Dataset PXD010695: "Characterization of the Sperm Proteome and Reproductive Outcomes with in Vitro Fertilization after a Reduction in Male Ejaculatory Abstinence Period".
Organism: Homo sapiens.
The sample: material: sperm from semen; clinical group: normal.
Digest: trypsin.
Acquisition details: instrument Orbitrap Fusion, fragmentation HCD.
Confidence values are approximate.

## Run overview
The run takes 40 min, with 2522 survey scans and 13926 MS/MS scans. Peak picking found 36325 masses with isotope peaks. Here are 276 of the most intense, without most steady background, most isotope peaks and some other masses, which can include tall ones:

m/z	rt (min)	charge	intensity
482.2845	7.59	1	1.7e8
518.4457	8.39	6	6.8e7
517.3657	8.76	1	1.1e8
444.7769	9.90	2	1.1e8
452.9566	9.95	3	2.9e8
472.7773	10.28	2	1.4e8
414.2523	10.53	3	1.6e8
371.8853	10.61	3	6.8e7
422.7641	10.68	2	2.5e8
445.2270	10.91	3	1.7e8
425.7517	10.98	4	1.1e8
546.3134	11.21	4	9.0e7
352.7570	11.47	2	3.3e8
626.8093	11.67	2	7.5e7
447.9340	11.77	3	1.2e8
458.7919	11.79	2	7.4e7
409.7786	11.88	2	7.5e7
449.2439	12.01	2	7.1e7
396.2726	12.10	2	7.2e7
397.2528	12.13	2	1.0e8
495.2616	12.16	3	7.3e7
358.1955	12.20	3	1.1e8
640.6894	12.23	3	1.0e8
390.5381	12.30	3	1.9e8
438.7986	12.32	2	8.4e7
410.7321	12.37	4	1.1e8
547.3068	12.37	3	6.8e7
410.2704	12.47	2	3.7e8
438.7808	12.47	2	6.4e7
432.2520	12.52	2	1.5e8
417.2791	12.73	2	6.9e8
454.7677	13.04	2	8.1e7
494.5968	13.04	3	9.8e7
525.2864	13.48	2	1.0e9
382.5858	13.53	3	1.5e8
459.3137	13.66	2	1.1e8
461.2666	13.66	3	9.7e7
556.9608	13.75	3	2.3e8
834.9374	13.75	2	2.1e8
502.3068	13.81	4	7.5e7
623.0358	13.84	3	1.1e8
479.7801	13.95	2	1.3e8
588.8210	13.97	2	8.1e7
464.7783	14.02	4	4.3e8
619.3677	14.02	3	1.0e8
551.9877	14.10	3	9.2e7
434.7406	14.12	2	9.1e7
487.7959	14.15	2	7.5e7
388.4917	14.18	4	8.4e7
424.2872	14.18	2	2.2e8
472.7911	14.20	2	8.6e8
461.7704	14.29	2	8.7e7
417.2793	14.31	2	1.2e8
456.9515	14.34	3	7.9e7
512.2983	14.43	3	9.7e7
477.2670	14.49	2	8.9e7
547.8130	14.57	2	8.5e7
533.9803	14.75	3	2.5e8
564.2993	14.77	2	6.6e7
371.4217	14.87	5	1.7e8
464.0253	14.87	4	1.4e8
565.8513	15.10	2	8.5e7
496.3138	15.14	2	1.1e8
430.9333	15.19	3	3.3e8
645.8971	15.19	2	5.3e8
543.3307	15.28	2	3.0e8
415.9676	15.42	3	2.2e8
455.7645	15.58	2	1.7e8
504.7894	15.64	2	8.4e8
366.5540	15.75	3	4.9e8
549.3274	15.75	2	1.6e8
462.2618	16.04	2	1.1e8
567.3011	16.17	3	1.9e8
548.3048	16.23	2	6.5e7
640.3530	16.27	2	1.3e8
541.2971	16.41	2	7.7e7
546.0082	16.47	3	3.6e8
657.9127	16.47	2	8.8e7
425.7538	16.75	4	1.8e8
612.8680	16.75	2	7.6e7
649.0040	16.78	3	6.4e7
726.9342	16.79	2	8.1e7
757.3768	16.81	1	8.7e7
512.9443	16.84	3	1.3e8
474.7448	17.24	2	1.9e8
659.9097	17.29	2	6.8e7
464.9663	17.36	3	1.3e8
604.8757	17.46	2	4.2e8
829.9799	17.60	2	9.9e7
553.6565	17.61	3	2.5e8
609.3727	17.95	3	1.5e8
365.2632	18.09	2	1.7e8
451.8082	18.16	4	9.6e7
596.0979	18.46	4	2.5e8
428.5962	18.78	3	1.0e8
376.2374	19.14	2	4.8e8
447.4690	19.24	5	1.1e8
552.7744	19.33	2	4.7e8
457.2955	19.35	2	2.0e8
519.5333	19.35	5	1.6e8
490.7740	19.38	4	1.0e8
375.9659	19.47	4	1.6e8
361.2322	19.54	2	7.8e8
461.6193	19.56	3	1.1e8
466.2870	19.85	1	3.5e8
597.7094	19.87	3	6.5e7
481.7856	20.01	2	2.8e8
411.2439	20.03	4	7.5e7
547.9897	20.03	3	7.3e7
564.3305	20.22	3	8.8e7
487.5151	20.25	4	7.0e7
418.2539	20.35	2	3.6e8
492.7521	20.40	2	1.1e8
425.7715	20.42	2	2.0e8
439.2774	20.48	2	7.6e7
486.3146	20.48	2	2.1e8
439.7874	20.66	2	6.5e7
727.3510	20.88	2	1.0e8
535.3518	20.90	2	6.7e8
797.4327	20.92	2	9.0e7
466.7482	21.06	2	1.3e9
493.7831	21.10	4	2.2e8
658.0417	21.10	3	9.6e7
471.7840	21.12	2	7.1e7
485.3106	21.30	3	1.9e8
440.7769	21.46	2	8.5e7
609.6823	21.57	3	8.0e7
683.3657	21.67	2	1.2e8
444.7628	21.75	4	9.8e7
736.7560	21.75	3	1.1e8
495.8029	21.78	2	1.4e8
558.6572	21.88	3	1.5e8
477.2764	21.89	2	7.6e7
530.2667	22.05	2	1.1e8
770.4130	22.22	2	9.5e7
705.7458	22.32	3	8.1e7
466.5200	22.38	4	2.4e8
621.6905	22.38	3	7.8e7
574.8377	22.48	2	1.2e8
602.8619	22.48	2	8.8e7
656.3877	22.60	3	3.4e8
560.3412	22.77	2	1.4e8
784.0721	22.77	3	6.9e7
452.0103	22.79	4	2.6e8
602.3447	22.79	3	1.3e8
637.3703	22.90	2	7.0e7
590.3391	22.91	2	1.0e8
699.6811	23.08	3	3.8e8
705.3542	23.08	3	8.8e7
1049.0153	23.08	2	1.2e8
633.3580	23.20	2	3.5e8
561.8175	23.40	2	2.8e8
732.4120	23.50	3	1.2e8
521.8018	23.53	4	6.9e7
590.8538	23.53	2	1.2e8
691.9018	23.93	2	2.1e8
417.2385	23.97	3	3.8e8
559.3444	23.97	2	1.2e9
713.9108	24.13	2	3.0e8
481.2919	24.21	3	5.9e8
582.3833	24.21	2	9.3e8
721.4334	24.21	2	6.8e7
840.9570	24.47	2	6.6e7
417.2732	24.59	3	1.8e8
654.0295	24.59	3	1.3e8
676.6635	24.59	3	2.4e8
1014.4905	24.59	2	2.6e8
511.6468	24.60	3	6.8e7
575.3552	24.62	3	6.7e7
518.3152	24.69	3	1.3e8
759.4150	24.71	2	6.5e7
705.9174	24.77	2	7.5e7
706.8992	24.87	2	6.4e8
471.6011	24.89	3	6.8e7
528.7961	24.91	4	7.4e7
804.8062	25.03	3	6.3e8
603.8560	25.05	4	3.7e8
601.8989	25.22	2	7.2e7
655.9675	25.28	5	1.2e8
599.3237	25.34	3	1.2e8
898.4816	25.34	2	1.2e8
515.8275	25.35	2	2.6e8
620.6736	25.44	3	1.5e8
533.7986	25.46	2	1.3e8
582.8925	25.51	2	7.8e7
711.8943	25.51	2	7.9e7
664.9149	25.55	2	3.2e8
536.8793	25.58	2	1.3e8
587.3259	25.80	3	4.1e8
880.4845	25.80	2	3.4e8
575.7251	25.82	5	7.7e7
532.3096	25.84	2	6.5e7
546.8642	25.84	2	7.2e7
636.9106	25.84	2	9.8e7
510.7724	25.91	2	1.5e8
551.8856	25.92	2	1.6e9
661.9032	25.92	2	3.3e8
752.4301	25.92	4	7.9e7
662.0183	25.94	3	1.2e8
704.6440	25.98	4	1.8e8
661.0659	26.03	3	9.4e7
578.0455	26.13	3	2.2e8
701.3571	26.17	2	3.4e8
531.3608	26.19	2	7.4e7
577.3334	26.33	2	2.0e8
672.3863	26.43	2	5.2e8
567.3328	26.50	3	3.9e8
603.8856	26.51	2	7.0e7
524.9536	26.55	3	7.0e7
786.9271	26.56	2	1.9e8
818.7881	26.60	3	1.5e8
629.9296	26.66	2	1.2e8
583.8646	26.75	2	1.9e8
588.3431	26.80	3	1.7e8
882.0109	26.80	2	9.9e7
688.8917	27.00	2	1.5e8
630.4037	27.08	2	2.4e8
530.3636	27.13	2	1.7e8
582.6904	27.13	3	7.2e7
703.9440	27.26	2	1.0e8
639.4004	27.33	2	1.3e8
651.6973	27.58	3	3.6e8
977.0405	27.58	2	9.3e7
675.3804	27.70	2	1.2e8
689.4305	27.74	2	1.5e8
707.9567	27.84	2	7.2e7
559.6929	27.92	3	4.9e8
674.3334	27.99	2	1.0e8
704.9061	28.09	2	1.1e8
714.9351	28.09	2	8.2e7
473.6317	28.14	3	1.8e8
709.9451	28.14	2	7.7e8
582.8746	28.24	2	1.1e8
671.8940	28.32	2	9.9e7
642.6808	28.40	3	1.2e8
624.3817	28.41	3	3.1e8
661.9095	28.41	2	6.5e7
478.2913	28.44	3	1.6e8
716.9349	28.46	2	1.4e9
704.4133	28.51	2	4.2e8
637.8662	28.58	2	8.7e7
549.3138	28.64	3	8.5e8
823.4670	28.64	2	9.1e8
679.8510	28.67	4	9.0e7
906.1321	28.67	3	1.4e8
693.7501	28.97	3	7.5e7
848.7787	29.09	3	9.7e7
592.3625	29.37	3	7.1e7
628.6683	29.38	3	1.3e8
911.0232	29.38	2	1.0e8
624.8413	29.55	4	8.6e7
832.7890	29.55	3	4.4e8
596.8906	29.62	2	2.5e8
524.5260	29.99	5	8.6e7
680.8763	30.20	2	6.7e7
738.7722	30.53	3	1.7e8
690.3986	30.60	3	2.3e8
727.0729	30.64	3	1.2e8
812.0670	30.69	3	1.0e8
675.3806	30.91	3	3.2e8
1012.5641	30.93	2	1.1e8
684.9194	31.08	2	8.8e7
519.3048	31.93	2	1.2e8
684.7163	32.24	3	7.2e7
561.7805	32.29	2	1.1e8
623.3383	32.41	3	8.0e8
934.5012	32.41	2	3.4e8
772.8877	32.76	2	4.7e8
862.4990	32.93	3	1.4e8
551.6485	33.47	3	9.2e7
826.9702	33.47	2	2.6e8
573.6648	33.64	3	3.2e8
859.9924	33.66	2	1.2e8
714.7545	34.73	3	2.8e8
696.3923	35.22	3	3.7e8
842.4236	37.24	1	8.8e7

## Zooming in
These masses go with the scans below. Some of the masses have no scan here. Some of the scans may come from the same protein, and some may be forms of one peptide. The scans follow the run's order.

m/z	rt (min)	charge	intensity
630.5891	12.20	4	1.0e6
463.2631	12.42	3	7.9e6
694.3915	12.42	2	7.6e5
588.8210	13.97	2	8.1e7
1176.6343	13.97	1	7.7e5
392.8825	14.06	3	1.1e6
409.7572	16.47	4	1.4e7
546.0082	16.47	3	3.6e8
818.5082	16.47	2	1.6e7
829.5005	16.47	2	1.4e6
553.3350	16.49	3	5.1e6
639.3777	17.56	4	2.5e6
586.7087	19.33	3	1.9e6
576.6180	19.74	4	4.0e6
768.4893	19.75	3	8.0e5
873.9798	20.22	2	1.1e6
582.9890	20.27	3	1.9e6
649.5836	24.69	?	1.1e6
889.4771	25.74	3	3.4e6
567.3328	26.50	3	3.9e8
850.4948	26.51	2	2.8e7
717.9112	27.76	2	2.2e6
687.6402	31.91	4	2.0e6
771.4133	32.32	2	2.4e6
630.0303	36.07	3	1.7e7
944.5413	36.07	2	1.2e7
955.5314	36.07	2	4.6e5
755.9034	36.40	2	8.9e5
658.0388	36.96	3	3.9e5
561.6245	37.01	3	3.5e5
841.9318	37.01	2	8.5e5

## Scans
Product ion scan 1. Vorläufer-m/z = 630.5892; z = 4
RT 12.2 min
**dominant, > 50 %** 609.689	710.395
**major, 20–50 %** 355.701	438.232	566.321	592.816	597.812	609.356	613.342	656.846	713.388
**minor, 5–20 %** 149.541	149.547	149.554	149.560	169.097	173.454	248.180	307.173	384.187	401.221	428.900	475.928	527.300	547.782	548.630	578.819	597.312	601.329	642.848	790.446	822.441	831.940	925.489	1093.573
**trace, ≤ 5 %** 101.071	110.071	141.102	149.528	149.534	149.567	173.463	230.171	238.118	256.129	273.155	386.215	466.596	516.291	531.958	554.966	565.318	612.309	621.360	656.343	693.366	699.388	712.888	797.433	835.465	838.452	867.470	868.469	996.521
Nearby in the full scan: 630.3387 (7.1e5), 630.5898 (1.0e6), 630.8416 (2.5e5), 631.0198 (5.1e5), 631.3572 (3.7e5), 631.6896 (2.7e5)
Assigned peaks: none
Proposed peptide: unidentified

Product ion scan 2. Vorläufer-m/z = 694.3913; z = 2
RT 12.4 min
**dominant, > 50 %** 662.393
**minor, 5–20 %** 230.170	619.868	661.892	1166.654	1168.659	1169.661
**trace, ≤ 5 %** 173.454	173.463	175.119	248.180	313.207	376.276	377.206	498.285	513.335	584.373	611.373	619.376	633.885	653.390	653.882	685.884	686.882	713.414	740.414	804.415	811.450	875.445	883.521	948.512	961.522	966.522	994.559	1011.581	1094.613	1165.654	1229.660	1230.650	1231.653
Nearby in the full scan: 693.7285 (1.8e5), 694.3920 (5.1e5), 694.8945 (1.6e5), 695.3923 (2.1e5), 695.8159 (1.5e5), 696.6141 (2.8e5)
Assigned peaks: 662.393 is parent-CH4SO++ | 230.170 is cleaved tag | 376.276 is y1 | 584.373 is y3 | 740.414 is b5-CH4SO | 513.335 is y2 | 948.512 is b7-CH4SO | 883.521 is y6 | 811.450 is b6-CH4SO | 1011.581 is y7 | 713.414 is y4 | 685.884 is parent-NH3++ | 377.206 is b1 | 804.415 is b5 | 875.445 is b6 | 611.373 is b4-CH4SO | 994.559 is y7-NH3 | 498.285 is b3-CH4SO
Proposed peptide: [TMT6plex]-M[Oxidation]QGLEAHK[TMT6plex]
Est. probability: 90%
Source protein: Tricarboxylate transport protein, mitochondrial (SLC25A1, P53007)

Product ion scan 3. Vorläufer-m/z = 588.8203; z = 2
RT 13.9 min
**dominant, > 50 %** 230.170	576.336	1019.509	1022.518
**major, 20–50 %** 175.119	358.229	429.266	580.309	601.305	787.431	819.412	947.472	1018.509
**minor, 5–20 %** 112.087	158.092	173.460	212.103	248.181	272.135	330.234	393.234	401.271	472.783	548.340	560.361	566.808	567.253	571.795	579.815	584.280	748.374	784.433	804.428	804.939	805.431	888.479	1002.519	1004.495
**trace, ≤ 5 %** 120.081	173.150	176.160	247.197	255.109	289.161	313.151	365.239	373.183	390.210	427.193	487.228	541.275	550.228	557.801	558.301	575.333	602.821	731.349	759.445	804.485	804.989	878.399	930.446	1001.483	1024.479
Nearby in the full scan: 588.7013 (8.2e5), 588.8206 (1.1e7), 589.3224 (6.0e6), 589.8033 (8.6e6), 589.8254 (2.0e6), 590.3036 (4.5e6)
Assigned peaks: 576.336 is b3 | 230.170 is cleaved tag | 580.309 is parent-NH3++ | 819.412 is y7 | 429.266 is b2 | 175.119 is y1 | 358.229 is b1 | 601.305 is y5 | 787.431 is b5 | 748.374 is y6 | 584.280 is y5-NH3 | 330.234 is a1 | 579.815 is parent-H2O++ | 548.340 is a3 | 1002.519 is b7 | 272.135 is y2-NH3 | 888.479 is b6 | 212.103 is internal PN | 158.092 is y1-NH3 | 112.087 is imm(R-NH3) | 401.271 is a2 | 373.183 is y3-NH3 | 289.161 is y2 | 487.228 is y4-NH3 | 731.349 is y6-NH3 | 313.151 is internal PNT | 120.081 is imm(F) | 390.210 is y3 | 427.193 is internal PNTN
Proposed peptide: [TMT6plex]-QAFPNTNR
Est. probability: 99%
Source protein: Elongation factor 1-gamma (EEF1G, P26641)

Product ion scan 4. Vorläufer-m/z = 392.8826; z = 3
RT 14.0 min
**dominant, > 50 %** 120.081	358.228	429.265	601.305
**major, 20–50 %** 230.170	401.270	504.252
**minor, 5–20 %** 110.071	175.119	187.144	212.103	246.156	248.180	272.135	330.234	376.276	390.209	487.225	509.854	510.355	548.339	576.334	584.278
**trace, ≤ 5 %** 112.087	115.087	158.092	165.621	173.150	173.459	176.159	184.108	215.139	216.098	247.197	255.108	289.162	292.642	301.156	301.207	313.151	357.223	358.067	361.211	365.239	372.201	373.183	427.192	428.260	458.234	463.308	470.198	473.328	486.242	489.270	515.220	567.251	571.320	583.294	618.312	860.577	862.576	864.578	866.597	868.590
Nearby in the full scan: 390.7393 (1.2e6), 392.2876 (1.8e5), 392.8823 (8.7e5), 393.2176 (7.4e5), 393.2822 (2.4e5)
Same neutral mass as scan 3, in a different charge state and at about the same time. The peaks in common include scan 3's b1, b2, b3, y1, y2, y3 and y5.
Assigned peaks: 120.081 is imm(F) | 429.265 is b2 | 358.228 is b1 | 601.305 is y5 | 504.252 is y4 | 401.270 is a2 | 230.170 is cleaved tag | 576.334 is b3 | 584.278 is y5-NH3 | 175.119 is y1 | 330.234 is a1 | 390.209 is y3 | 487.225 is y4-NH3 | 548.339 is a3 | 212.103 is internal PN | 272.135 is y2-NH3 | 289.162 is y2 | 301.156 is y5++ | 158.092 is y1-NH3 | 216.098 is internal NT | 313.151 is internal PNT | 583.294 is y5-H2O | 292.642 is y5-NH3++ | 373.183 is y3-NH3 | 486.242 is y4-H2O | 112.087 is imm(R-NH3) | 184.108 is internal PN-CO | 427.192 is internal PNTN | 372.201 is y3-H2O
Proposed peptide: [TMT6plex]-QAFPNTNR
Est. probability: 99%
Source protein: Elongation factor 1-gamma (EEF1G, P26641)

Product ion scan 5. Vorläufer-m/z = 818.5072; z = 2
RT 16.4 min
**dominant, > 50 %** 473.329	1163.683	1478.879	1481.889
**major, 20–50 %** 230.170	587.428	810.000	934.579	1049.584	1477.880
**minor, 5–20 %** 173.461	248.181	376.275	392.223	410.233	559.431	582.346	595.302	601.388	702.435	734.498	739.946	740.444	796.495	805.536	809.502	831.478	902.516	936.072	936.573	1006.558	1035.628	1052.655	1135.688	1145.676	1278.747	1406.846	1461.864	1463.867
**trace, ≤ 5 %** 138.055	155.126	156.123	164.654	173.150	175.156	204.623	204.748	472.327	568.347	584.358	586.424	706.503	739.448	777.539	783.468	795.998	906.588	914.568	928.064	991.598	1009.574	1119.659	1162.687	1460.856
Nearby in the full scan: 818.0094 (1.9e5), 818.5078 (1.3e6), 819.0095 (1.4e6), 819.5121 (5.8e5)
Assigned peaks: 473.329 is y2 | 1163.683 is b6 | 230.170 is cleaved tag | 810.000 is parent-NH3++ | 587.428 is b1 | 934.579 is b4 | 1049.584 is y7 | 1035.628 is b5 | 809.502 is parent-H2O++ | 702.435 is y4 | 734.498 is b2 | 582.346 is b6++ | 1135.688 is a6 | 902.516 is y6 | 805.536 is b3 | 831.478 is y5 | 601.388 is y3 | 376.275 is y1 | 1145.676 is b6-H2O | 559.431 is a1 | 906.588 is a4 | 584.358 is y3-NH3 | 706.503 is a2 | 777.539 is a3
Proposed peptide: [TMT6plex]-K[TMT6plex]FAETQPK[TMT6plex]
Est. probability: 99%
Source protein: Elongation factor 1-gamma (EEF1G, P26641)

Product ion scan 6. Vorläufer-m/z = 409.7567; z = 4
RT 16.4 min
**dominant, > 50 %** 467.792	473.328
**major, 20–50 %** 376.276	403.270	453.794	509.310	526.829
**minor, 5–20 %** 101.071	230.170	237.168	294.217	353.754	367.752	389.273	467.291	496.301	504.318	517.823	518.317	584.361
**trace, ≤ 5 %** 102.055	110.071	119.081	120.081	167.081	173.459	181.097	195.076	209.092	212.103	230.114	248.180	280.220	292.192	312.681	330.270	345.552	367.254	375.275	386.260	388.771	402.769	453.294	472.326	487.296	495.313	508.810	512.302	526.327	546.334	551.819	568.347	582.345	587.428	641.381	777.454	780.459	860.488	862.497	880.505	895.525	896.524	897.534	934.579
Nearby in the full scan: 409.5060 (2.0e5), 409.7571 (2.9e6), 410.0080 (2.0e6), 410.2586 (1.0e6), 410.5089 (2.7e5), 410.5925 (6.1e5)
The same neutral mass as scan 5, at another charge and at about the same time. Shared peaks include that scan's b1, b4, b6++, y1 and y2.
Assigned peaks: 473.328 is y2 | 467.792 is b4++ | 403.270 is b3++ | 376.276 is y1 | 509.310 is b5-H2O++ | 237.168 is y2++ | 367.752 is b2++ | 230.170 is cleaved tag | 518.317 is b5++ | 101.071 is imm(Q) | 584.361 is y3-NH3 | 294.217 is b1++ | 102.055 is imm(E) | 582.345 is b6++ | 120.081 is imm(F) | 934.579 is b4 | 230.114 is internal TQ | 587.428 is b1 | 212.103 is internal TQ-H2O
Proposed peptide: [TMT6plex]-K[TMT6plex]FAETQPK[TMT6plex]
Est. probability: 99%
Source protein: Elongation factor 1-gamma (EEF1G, P26641)

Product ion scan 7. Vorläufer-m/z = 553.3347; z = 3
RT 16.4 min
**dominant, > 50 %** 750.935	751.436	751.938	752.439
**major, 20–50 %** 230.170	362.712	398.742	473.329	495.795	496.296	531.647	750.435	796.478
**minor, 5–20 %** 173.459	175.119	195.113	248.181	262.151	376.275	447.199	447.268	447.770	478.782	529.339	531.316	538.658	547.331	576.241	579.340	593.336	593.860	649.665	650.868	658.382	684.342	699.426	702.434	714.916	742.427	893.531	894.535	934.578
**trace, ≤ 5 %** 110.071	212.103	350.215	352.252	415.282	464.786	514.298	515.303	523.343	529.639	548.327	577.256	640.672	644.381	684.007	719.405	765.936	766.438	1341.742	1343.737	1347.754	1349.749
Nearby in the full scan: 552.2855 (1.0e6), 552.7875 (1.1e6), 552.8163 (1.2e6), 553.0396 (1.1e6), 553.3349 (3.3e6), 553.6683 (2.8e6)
Assigned peaks: none
Proposed peptide: no reliable match

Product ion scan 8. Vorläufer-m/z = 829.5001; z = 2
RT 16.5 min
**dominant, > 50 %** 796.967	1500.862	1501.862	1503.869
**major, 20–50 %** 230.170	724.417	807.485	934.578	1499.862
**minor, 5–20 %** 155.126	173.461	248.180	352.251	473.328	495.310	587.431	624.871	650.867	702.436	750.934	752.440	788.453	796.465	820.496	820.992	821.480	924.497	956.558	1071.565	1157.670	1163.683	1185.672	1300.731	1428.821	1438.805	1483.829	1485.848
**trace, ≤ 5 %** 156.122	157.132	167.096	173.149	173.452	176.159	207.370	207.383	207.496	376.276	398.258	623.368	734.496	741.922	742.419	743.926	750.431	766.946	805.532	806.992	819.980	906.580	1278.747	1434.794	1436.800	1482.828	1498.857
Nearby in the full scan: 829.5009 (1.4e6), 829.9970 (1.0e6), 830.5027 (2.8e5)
Assigned peaks: 230.170 is cleaved tag | 820.992 is parent-H2O++ iso1 | 820.496 is parent-H2O++ | 473.328 is y2 | 1071.565 is y7 | 587.431 is b1 | 1185.672 is b6 | 956.558 is b4 | 702.436 is y4 | 1157.670 is a6 | 924.497 is y6 | 734.496 is b2 | 805.532 is b3 | 376.276 is y1
Proposed peptide: [TMT6plex]-K[TMT6plex]FAETQPK[TMT6plex] with a sodium ion in place of a proton (+21.982 Da); the site is not settled
Est. probability: 40%
Source protein: Elongation factor 1-gamma (EEF1G, P26641), if the peptide is right

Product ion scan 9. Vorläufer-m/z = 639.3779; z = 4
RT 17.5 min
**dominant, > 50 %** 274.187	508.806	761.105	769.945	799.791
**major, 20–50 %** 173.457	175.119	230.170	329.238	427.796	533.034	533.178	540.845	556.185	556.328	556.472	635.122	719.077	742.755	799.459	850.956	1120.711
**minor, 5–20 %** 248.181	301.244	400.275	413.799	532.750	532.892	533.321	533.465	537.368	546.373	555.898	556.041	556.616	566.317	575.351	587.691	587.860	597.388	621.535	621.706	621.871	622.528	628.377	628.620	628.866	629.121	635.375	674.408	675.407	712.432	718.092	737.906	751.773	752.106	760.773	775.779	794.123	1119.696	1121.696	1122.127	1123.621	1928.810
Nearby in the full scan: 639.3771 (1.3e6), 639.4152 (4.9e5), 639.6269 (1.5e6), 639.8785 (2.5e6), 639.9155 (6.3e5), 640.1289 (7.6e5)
Assigned peaks: 769.945 is b10++ | 508.806 is y6++ | 761.105 is b14+++ | 274.187 is y2 | 230.170 is cleaved tag | 742.755 is y15+++ | 850.956 is y12++ | 427.796 is b4++ | 175.119 is y1 | 719.077 is y14+++ | 540.845 is b6++ | 329.238 is b1 | 635.122 is parent-NH3++++ | 675.407 is b12+++ | 794.123 is b15+++ | 566.317 is y7++ | 737.906 is y10++ | 635.375 is parent-NH3++++ iso1 | 712.432 is b9++ | 400.275 is b2 | 597.388 is b7++ | 718.092 is b13+++ | 301.244 is a1
Proposed peptide: [TMT6plex]-VAPK[TMT6plex]PELTEDQK[TMT6plex]QEVR
Est. probability: 99%
Source protein: Centrin-1 (CETN1, Q12798)

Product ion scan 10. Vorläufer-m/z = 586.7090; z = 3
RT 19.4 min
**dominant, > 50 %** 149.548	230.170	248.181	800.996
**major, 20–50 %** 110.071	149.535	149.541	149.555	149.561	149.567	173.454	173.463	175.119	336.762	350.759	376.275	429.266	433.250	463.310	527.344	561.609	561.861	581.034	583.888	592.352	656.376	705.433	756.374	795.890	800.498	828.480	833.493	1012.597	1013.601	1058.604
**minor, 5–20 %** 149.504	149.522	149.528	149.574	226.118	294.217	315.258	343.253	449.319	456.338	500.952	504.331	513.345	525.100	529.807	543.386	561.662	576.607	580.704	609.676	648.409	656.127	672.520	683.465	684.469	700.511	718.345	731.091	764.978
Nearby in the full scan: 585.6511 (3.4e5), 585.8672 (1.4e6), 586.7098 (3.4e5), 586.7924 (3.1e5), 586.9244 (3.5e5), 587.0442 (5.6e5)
Assigned peaks: 230.170 is cleaved tag | 463.310 is y2 | 376.275 is y1 | 1058.604 is y7 | 527.344 is b5++ | 581.034 is parent-NH3+++ | 705.433 is y4 | 592.352 is y3 | 350.759 is b2++ | 583.888 is b6++ | 833.493 is y5 | 700.511 is b2 | 648.409 is b7++ | 294.217 is b1++ | 580.704 is parent-H2O+++ | 529.807 is y7++ | 672.520 is a2
Proposed peptide: [TMT6plex]-K[TMT6plex]IPQQLESK[TMT6plex]
Est. probability: 99%
Source protein: Eukaryotic translation initiation factor 5B (EIF5B, O60841)

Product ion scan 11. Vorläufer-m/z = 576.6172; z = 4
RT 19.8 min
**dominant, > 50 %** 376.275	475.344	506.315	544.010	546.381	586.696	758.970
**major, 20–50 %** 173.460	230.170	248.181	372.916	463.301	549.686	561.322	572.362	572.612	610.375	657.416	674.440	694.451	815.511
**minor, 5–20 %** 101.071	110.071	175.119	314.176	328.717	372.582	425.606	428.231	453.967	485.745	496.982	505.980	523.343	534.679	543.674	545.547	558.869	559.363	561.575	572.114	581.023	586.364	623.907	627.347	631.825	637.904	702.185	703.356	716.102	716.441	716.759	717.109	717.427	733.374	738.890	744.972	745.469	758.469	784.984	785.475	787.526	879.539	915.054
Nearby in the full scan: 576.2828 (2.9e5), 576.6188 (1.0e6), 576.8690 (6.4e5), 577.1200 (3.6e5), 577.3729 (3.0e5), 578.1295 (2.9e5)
Assigned peaks: 506.315 is b8+++ | 546.381 is y3 | 376.275 is y1 | 758.970 is b8++ | 586.696 is b10+++ | 544.010 is b9+++ | 475.344 is y2 | 815.511 is b9++ | 674.440 is y4 | 572.362 is parent-NH3++++ | 372.916 is b4+++ | 572.612 is parent-NH3++++ iso1 | 230.170 is cleaved tag | 463.301 is b7+++ | 694.451 is b7++ | 657.416 is y4-NH3 | 610.375 is b11+++ | 572.114 is parent-H2O++++ | 425.606 is b6+++ | 637.904 is b6++ | 787.526 is y5 | 879.539 is b10++ | 558.869 is b4++ | 101.071 is imm(Q) | 915.054 is b11++
Proposed peptide: [TMT6plex]-K[TMT6plex]GK[TMT6plex]DSAIELQAVK[TMT6plex]
Est. probability: 99%
Source protein: Cylicin-2 (CYLC2, Q14093)

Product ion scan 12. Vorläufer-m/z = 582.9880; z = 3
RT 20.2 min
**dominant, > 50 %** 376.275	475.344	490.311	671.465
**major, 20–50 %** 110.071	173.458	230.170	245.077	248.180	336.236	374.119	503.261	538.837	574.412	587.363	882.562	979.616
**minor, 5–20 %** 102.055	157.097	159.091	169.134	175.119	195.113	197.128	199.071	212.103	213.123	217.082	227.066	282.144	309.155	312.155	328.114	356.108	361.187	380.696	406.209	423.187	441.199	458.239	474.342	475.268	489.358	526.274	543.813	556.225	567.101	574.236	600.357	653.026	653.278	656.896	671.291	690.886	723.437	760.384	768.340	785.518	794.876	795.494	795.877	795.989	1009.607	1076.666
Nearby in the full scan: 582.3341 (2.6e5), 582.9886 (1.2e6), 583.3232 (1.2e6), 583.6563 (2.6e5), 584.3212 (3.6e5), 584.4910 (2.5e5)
Assigned peaks: 671.465 is y4 | 475.344 is y2 | 490.311 is y7++ | 376.275 is y1 | 587.363 is y9++ | 538.837 is y8++ | 374.119 is b3 | 882.562 is y6 | 503.261 is internal PPPPN | 979.616 is y7 | 230.170 is cleaved tag | 245.077 is b2 | 336.236 is y4++ | 574.412 is y3 | 356.108 is b3-H2O | 309.155 is internal PPN | 227.066 is b2-H2O | 197.128 is internal PV | 556.225 is b5-H2O | 169.134 is internal PV-CO | 406.209 is internal PPPN | 212.103 is internal PN | 1076.666 is y8 | 671.291 is b6 | 102.055 is a1 | 195.113 is internal PP | 768.340 is b7 | 574.236 is b5 | 217.082 is a2 | 653.278 is b6-H2O | 282.144 is internal SPP
Proposed peptide: EDEISPPPPNPVVK[TMT6plex]
Est. probability: 99%
Source protein: cAMP-dependent protein kinase type I-alpha regulatory subunit (PRKAR1A, P10644)

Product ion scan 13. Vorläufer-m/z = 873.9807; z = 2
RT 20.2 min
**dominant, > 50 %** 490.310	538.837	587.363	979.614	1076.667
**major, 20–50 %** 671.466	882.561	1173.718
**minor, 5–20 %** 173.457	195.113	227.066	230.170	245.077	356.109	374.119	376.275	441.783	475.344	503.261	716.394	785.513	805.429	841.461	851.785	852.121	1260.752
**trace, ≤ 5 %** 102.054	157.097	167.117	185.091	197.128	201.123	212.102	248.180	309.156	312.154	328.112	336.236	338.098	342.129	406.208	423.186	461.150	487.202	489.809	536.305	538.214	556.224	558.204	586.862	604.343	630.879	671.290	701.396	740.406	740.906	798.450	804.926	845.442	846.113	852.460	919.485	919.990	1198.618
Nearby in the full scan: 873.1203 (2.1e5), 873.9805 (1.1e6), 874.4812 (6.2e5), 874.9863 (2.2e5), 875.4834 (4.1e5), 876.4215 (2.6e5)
The same neutral mass as scan 12, at another charge and at about the same time. The peaks in common include that scan's y2, y4, y6, y7, y7++, y8, y8++ and y9++.
Assigned peaks: 587.363 is y9++ | 490.310 is y7++ | 979.614 is y7 | 538.837 is y8++ | 1076.667 is y8 | 1173.718 is y9 | 671.466 is y4 | 882.561 is y6 | 374.119 is b3 | 376.275 is y1 | 245.077 is b2 | 230.170 is cleaved tag | 475.344 is y2 | 195.113 is internal PP | 1260.752 is y10 | 227.066 is b2-H2O | 356.109 is b3-H2O | 785.513 is y5 | 503.261 is internal PPPPN | 309.156 is internal PPN | 556.224 is b5-H2O | 157.097 is internal SP-CO | 185.091 is internal SP | 604.343 is internal PPNPVV | 212.102 is internal PN | 102.054 is a1 | 201.123 is internal IS | 167.117 is internal PP-CO | 406.208 is internal PPPN | 630.879 is y10++ | 197.128 is internal PV | 487.202 is b4 | 671.290 is b6
Proposed peptide: EDEISPPPPNPVVK[TMT6plex]
Est. probability: 99%
Source protein: cAMP-dependent protein kinase type I-alpha regulatory subunit (PRKAR1A, P10644)

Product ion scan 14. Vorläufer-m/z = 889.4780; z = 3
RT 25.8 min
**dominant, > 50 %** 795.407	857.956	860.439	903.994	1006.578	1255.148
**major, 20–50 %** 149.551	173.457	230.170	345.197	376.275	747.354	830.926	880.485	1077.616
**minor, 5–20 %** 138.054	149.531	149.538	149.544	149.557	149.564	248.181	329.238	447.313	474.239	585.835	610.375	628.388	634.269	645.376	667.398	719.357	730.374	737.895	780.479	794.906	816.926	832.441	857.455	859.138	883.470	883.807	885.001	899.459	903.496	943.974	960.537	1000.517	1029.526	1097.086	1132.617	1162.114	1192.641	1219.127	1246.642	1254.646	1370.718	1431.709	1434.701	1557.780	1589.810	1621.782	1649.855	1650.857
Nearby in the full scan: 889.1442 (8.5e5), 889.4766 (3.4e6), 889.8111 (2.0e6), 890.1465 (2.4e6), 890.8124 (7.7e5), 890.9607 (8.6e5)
Assigned peaks: 795.407 is b9++ | 903.994 is y12++ | 860.439 is b5 | 1006.578 is y7 | 230.170 is cleaved tag | 1077.616 is y8 | 830.926 is b10++ | 747.354 is b4 | 376.275 is y1 | 345.197 is b1 | 667.398 is y4 | 883.807 is parent-NH3+++ | 634.269 is b3 | 943.974 is b12++ | 780.479 is y5 | 474.239 is b2 | 447.313 is y2 | 960.537 is y13++ | 832.441 is a5 | 1192.641 is y9 | 730.374 is internal PC[Carbamidomethyl]K[TMT6plex]D | 1097.086 is y15++ | 737.895 is b8++ | 719.357 is a4 | 1000.517 is b13++ | 610.375 is y3 | 883.470 is parent-H2O+++ | 1589.810 is b9
Proposed peptide: [TMT6plex]-DEC[Carbamidomethyl]LLPC[Carbamidomethyl]K[TMT6plex]DAPELGYAK[TMT6plex]
Est. probability: 99%
Source protein: Nuclear protein localization protein 4 homolog (NPLOC4, Q8TAT6)

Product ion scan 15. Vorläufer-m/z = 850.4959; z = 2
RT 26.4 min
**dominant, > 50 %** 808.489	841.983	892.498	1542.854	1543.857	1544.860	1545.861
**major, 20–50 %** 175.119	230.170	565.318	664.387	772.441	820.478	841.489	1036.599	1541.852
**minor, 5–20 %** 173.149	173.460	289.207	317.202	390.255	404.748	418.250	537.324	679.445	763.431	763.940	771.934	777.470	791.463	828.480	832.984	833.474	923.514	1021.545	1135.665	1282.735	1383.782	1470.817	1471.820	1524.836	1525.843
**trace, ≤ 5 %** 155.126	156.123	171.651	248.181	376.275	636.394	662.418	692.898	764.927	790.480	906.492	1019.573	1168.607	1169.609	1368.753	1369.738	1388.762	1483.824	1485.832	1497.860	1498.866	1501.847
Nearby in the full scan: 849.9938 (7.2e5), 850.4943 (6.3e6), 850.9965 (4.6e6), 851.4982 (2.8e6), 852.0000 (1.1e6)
Assigned peaks: 841.983 is parent-NH3++ | 808.489 is y4 | 892.498 is b6 | 230.170 is cleaved tag | 841.489 is parent-H2O++ | 175.119 is y1 | 565.318 is b3 | 664.387 is b4 | 1036.599 is y6 | 679.445 is y3 | 317.202 is b1 | 418.250 is b2 | 1383.782 is y9 | 1135.665 is y7 | 1021.545 is b7 | 1282.735 is y8 | 923.514 is y5 | 777.470 is b5 | 763.431 is b9++ | 289.207 is a1 | 791.463 is y4-NH3 | 537.324 is a3 | 390.255 is a2 | 636.394 is a4 | 906.492 is y5-NH3 | 1169.609 is b8 iso1 | 1168.607 is b8 | 1019.573 is y6-NH3 | 790.480 is y4-H2O | 662.418 is y3-NH3
Proposed peptide: [TMT6plex]-STFVLDEFK[TMT6plex]R
Est. probability: 99%
Source protein: Elongation factor 1-gamma (EEF1G, P26641)

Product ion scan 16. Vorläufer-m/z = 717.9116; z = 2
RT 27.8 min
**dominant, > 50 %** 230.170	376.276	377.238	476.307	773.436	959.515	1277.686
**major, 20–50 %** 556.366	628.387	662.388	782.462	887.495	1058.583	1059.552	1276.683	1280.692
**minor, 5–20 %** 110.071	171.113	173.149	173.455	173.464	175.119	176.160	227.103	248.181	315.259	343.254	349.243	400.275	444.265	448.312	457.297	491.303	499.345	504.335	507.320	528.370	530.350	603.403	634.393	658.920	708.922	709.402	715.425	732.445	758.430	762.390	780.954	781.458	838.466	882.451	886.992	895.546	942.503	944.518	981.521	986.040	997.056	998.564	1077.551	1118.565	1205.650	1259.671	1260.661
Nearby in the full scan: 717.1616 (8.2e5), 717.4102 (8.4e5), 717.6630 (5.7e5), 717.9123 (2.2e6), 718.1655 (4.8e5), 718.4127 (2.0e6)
Assigned peaks: 230.170 is cleaved tag | 773.436 is y5 | 376.276 is y1 | 476.307 is b2 | 377.238 is b1 | 959.515 is y6 | 662.388 is b3 | 1059.552 is b7 | 1058.583 is y7 | 448.312 is a2 | 349.243 is a1 | 491.303 is y2 | 634.393 is a3 | 709.402 is parent-NH3++ | 944.518 is b6
Proposed peptide: [TMT6plex]-FVWGPQDK[TMT6plex]
Est. probability: 95%
Source protein: Opioid growth factor receptor (OGFR, Q9NZT2)

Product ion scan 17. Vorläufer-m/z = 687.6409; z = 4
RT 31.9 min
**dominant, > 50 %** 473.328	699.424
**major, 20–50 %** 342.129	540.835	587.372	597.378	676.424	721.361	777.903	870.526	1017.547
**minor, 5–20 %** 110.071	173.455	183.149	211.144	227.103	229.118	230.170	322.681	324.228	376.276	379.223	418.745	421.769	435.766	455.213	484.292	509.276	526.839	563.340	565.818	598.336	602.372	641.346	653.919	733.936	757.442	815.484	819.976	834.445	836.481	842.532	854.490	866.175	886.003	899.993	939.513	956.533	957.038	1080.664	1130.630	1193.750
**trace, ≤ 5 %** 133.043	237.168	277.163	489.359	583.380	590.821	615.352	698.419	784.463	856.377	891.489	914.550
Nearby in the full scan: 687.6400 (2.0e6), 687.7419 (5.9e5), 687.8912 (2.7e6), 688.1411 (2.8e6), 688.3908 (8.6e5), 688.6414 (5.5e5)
Assigned peaks: 473.328 is y2 | 699.424 is y4 | 540.835 is b7++ | 777.903 is y11++ | 597.378 is b8++ | 870.526 is b5 | 721.361 is y10++ | 435.766 is b5++ | 376.276 is y1 | 110.071 is imm(H) | 484.292 is b6++ | 899.993 is b13++ | 834.445 is y12++ | 1080.664 is b7 | 939.513 is y14++ | 379.223 is b4++ | 653.919 is b9++ | 322.681 is b3++ | 842.532 is a5 | 230.170 is cleaved tag | 211.144 is internal IP | 641.346 is y9++ | 957.038 is b14++ iso1 | 757.442 is b4 | 836.481 is y5 | 183.149 is internal IP-CO | 1193.750 is b8 | 733.936 is b10++ | 602.372 is y3 | 819.976 is b12++ | 227.103 is internal PE | 956.533 is b14++ | 418.745 is y5++ | 324.228 is internal LIP | 237.168 is y2++ | 133.043 is imm(C(cam)) | 784.463 is b11++ | 590.821 is y8++
Proposed peptide: [TMT6plex]-REELIPLILC[Carbamidomethyl]TAC[Carbamidomethyl]LHPEPK[TMT6plex]
Est. probability: 99%
Source protein: RAB11-binding protein RELCH (RELCH, Q9P260)

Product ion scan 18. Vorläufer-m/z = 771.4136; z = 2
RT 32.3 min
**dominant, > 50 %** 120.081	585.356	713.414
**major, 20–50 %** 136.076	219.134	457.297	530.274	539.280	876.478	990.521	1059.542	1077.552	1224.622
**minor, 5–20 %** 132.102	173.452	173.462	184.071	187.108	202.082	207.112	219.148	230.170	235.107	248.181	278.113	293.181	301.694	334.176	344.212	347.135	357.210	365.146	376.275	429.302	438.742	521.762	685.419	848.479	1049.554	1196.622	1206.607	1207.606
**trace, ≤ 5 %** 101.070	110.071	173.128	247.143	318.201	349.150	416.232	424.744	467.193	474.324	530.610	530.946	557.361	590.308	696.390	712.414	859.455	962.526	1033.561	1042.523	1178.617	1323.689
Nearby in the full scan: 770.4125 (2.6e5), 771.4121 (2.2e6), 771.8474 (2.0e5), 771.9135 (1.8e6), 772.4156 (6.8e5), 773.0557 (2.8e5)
Assigned peaks: 713.414 is b4 | 120.081 is imm(F) | 585.356 is b3 | 1077.552 is b7 | 876.478 is b5 | 1059.542 is b7-H2O | 136.076 is imm(Y) | 990.521 is b6 | 457.297 is b2 | 219.134 is y2 | 1224.622 is b8 | 1196.622 is a8 | 347.135 is internal YNS-H2O | 187.108 is internal VS | 1207.606 is b8-H2O iso1 | 1206.607 is b8-H2O | 202.082 is internal NS | 230.170 is cleaved tag | 344.212 is b1 | 278.113 is internal YN | 685.419 is a4 | 207.112 is internal SF-CO | 848.479 is a5 | 1049.554 is a7 | 132.102 is y1 | 235.107 is internal SF | 219.148 is internal FV-CO | 365.146 is internal YNS | 184.071 is internal NS-H2O | 429.302 is a2 | 334.176 is internal SFV | 1323.689 is b9 | 696.390 is b4-NH3 | 557.361 is a3 | 318.201 is y3 | 101.070 is imm(Q) | 247.143 is internal FV | 859.455 is b5-NH3 | 349.150 is internal NSF | 962.526 is a6
Proposed peptide: [TMT6plex]-NIQQYNSFVSL
Est. probability: 99%
Source protein: cAMP-dependent protein kinase type I-alpha regulatory subunit (PRKAR1A, P10644)

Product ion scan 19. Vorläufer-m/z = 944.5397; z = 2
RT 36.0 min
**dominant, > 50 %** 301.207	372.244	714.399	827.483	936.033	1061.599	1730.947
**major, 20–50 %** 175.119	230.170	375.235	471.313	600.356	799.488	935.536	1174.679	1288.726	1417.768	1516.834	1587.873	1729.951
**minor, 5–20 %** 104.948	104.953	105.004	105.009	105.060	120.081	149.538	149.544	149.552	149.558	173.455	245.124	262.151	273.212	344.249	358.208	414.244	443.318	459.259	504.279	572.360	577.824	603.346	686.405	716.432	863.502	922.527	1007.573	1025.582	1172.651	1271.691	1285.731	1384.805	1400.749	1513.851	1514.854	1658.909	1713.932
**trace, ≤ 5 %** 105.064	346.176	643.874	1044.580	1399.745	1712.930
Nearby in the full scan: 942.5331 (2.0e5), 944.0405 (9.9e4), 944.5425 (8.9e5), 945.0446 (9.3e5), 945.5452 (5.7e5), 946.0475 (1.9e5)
Assigned peaks: 1061.599 is y9 | 827.483 is b6 | 714.399 is b5 | 372.244 is b2 | 301.207 is b1 | 936.033 is parent-NH3++ | 600.356 is b4 | 471.313 is b3 | 230.170 is cleaved tag | 1417.768 is y12 | 1288.726 is y11 | 1587.873 is y14 | 1516.834 is y13 | 175.119 is y1 | 375.235 is y3 | 1174.679 is y10 | 935.536 is parent-H2O++ | 799.488 is a6 | 273.212 is a1 | 344.249 is a2 | 443.318 is a3 | 1025.582 is b8 | 504.279 is y4 | 1172.651 is b9 | 1285.731 is b10 | 120.081 is imm(F) | 1514.854 is b12 iso1 | 686.405 is a5 | 1513.851 is b12 | 863.502 is y7 | 716.432 is y6 | 1400.749 is y12-NH3 | 1384.805 is b11 | 245.124 is y2-NH3 | 459.259 is internal LPTF | 603.346 is y5 | 262.151 is y2 | 1007.573 is b8-H2O | 572.360 is a4 | 1271.691 is y11-NH3 | 358.208 is y3-NH3 | 1044.580 is y9-NH3 | 346.176 is internal PTF
Proposed peptide: [TMT6plex]-AAVENLPTFLVELSR
Est. probability: 99%
Source protein: Importin subunit beta-1 (KPNB1, Q14974)

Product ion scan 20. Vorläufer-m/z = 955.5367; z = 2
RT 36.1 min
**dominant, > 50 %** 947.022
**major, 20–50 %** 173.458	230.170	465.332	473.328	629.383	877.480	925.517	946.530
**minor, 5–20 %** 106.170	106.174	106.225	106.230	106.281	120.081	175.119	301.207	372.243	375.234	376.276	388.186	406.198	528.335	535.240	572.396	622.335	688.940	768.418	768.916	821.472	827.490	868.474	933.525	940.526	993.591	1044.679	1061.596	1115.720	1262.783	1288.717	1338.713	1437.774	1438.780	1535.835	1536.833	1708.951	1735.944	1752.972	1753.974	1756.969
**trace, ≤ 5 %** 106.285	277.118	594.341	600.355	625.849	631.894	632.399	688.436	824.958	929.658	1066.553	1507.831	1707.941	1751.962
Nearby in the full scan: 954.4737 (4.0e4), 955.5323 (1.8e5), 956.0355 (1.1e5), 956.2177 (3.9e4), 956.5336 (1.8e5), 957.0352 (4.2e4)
Compared with scan 19, this peptide measures about 21.99 Da heavier. The peaks in common include that scan's b1, b2, y1, y3, y9 and y11. Moved by the same mass: scan 19's b4 to 622.335, b12 to 1535.835.
Assigned peaks: 947.022 is parent-NH3++ | 230.170 is cleaved tag | 175.119 is y1 | 375.234 is y3 | 1536.833 is b12 iso1 | 1535.835 is b12 | 1735.944 is b14 | 120.081 is imm(F) | 1288.717 is y11 | 622.335 is b4 | 1708.951 is a14 iso1 | 1061.596 is y9 | 372.243 is b2 | 301.207 is b1 | 1707.941 is a14 | 594.341 is a4 | 1507.831 is a12
Proposed peptide: [TMT6plex]-AAVENLPTFLVELSR, carrying a sodium ion in place of a proton (+21.982 Da) at an undetermined site
Est. probability: 60%
Source protein: Importin subunit beta-1 (KPNB1, Q14974), if the peptide is right

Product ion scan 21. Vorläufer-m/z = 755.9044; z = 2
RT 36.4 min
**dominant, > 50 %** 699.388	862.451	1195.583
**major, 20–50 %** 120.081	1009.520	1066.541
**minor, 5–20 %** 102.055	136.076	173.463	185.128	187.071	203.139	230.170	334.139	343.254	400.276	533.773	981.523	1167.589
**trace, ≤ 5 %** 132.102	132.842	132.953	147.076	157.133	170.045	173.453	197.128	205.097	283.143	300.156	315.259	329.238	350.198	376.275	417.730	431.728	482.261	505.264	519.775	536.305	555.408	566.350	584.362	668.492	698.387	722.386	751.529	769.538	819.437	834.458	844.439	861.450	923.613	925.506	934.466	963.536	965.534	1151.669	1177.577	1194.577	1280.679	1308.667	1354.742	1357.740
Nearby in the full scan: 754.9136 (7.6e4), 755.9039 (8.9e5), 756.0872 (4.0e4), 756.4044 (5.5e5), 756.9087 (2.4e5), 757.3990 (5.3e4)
Assigned peaks: 1195.583 is b9 | 862.451 is b6 | 699.388 is b5 | 120.081 is imm(F) | 1066.541 is b8 | 1009.520 is b7 | 136.076 is imm(Y) | 1167.589 is a9 | 187.071 is internal GE | 203.139 is y2 | 334.139 is internal FGE | 230.170 is cleaved tag | 102.055 is imm(E) | 185.128 is y2-H2O | 343.254 is b1 | 981.523 is a7 | 400.276 is b2 | 205.097 is internal FG | 1308.667 is b10 | 132.102 is y1 | 584.362 is b4 | 834.458 is a6 | 300.156 is internal GEI | 844.439 is b6-H2O | 315.259 is a1 | 1280.679 is a10 | 566.350 is b4-H2O | 1177.577 is b9-H2O
Proposed peptide: [TMT6plex]-LGPSDYFGEIAL
Est. probability: 99%
Source protein: cAMP-dependent protein kinase type I-alpha regulatory subunit (PRKAR1A, P10644) (or a close relative)

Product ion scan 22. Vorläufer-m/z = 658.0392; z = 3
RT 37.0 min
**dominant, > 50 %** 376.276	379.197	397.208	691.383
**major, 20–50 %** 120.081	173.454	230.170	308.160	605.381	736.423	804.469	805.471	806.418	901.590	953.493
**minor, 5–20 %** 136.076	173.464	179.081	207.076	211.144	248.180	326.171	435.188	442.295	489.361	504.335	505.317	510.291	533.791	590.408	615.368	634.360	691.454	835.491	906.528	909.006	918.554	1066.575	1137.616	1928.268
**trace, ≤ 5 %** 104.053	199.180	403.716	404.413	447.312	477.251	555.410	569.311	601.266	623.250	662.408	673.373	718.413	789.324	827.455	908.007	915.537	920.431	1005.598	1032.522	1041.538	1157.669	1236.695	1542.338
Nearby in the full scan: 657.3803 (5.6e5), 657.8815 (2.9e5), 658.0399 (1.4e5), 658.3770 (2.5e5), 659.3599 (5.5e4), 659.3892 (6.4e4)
Assigned peaks: 376.276 is y1 | 953.493 is b6 | 806.418 is b5 | 120.081 is imm(F) | 605.381 is y3 | 736.423 is y4 | 230.170 is cleaved tag | 1137.616 is b8 | 504.335 is y2 | 835.491 is y5 | 1066.575 is b7 | 906.528 is y6 | 718.413 is y4-H2O | 104.053 is imm(M)
Proposed peptide: [TMT6plex]-ISFNDFLAVMTQK[TMT6plex]
Est. probability: 99%
Source protein: Centrin-1 (CETN1, Q12798)

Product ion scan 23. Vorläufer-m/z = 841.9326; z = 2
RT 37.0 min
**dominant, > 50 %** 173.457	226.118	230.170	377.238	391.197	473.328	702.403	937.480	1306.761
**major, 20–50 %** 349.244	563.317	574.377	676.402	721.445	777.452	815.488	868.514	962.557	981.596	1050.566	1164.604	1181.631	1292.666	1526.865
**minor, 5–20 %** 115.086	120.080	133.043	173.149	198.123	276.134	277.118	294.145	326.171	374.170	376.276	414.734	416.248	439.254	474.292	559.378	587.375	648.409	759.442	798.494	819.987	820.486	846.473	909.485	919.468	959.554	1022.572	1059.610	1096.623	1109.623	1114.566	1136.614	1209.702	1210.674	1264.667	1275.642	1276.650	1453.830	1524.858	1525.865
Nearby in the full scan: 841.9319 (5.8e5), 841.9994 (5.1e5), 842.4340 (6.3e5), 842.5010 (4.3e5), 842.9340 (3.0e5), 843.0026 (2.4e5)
Assigned peaks: 230.170 is cleaved tag | 391.197 is y3 | 937.480 is b5 | 1164.604 is b7 | 676.402 is b3 | 777.452 is b4 | 563.317 is b2 | 1292.666 is b8 | 1050.566 is b6 | 416.248 is b1 | 294.145 is y2 | 374.170 is y3-NH3 | 277.118 is y2-NH3 | 909.485 is a5 | 276.134 is y2-H2O | 1264.667 is a8 | 919.468 is b5-H2O | 1136.614 is a7 | 759.442 is b4-H2O | 1022.572 is a6 | 133.043 is imm(C(cam)) | 120.080 is imm(F) | 648.409 is a3 | 1275.642 is b8-NH3
Proposed peptide: [TMT6plex]-WFLTC[Carbamidomethyl]INQPQF
Est. probability: 99%
Source protein: Elongation factor 1-gamma (EEF1G, P26641)

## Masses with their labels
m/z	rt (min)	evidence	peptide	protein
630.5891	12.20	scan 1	unknown	-
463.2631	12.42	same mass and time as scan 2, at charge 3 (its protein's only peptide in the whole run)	[TMT6plex]-M[Oxidation]QGLEAHK[TMT6plex]	SLC25A1 (rests on one peptide)
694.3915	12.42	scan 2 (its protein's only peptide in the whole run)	[TMT6plex]-M[Oxidation]QGLEAHK[TMT6plex]	SLC25A1 (rests on one peptide)
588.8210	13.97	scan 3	[TMT6plex]-QAFPNTNR	EEF1G
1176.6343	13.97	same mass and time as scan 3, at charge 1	[TMT6plex]-QAFPNTNR	EEF1G
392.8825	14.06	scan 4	[TMT6plex]-QAFPNTNR	EEF1G
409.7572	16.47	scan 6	[TMT6plex]-K[TMT6plex]FAETQPK[TMT6plex]	EEF1G
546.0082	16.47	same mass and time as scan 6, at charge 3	[TMT6plex]-K[TMT6plex]FAETQPK[TMT6plex]	EEF1G
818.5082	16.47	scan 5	[TMT6plex]-K[TMT6plex]FAETQPK[TMT6plex]	EEF1G
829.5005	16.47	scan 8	[TMT6plex]-K[TMT6plex]FAETQPK[TMT6plex] + a sodium ion in place of a proton (+21.982 Da) (site open) (only a guess)	EEF1G, if the peptide is right
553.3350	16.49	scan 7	unknown	-
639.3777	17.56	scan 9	[TMT6plex]-VAPK[TMT6plex]PELTEDQK[TMT6plex]QEVR	CETN1
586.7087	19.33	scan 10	[TMT6plex]-K[TMT6plex]IPQQLESK[TMT6plex]	EIF5B
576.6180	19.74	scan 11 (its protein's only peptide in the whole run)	[TMT6plex]-K[TMT6plex]GK[TMT6plex]DSAIELQAVK[TMT6plex]	CYLC2 (rests on one peptide)
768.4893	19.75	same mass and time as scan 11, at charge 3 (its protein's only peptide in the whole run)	[TMT6plex]-K[TMT6plex]GK[TMT6plex]DSAIELQAVK[TMT6plex]	CYLC2 (rests on one peptide)
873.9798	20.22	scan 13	EDEISPPPPNPVVK[TMT6plex]	PRKAR1A
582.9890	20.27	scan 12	EDEISPPPPNPVVK[TMT6plex]	PRKAR1A
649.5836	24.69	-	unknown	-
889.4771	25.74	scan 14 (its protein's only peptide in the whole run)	[TMT6plex]-DEC[Carbamidomethyl]LLPC[Carbamidomethyl]K[TMT6plex]DAPELGYAK[TMT6plex]	NPLOC4 (rests on one peptide)
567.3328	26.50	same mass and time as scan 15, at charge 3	[TMT6plex]-STFVLDEFK[TMT6plex]R	EEF1G
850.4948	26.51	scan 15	[TMT6plex]-STFVLDEFK[TMT6plex]R	EEF1G
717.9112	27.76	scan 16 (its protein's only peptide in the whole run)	[TMT6plex]-FVWGPQDK[TMT6plex]	OGFR (rests on one peptide)
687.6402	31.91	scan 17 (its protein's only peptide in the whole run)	[TMT6plex]-REELIPLILC[Carbamidomethyl]TAC[Carbamidomethyl]LHPEPK[TMT6plex]	RELCH (rests on one peptide)
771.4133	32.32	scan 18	[TMT6plex]-NIQQYNSFVSL	PRKAR1A
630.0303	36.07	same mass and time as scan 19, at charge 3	[TMT6plex]-AAVENLPTFLVELSR	KPNB1
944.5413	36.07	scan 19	[TMT6plex]-AAVENLPTFLVELSR	KPNB1
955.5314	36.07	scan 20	[TMT6plex]-AAVENLPTFLVELSR + a sodium ion in place of a proton (+21.982 Da) (site open) (uncertain)	KPNB1, if the peptide is right
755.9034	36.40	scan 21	[TMT6plex]-LGPSDYFGEIAL	PRKAR1A (or a close relative)
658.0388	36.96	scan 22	[TMT6plex]-ISFNDFLAVMTQK[TMT6plex]	CETN1
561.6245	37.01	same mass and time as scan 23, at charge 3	[TMT6plex]-WFLTC[Carbamidomethyl]INQPQF	EEF1G
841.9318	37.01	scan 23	[TMT6plex]-WFLTC[Carbamidomethyl]INQPQF	EEF1G

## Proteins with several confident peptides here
- Scans 3, 4, 5, 6, 15 and 23: 4 peptides of Elongation factor 1-gamma (EEF1G, P26641). These scans cover residues 182-200, 220-227 and 286-295 of its 437 residues. Scan 8 may belong here too.
- Scans 9 and 22: 2 peptides of Centrin-1 (CETN1, Q12798). These scans cover residues 19-34 and 84-96 of its 172 residues.
- Scans 12, 13, 18 and 21: 3 peptides of cAMP-dependent protein kinase type I-alpha regulatory subunit (PRKAR1A, P10644). These scans cover residues 79-92, 318-329 and 369-379 of its 381 residues. 1 of the peptides could also come from a close relative.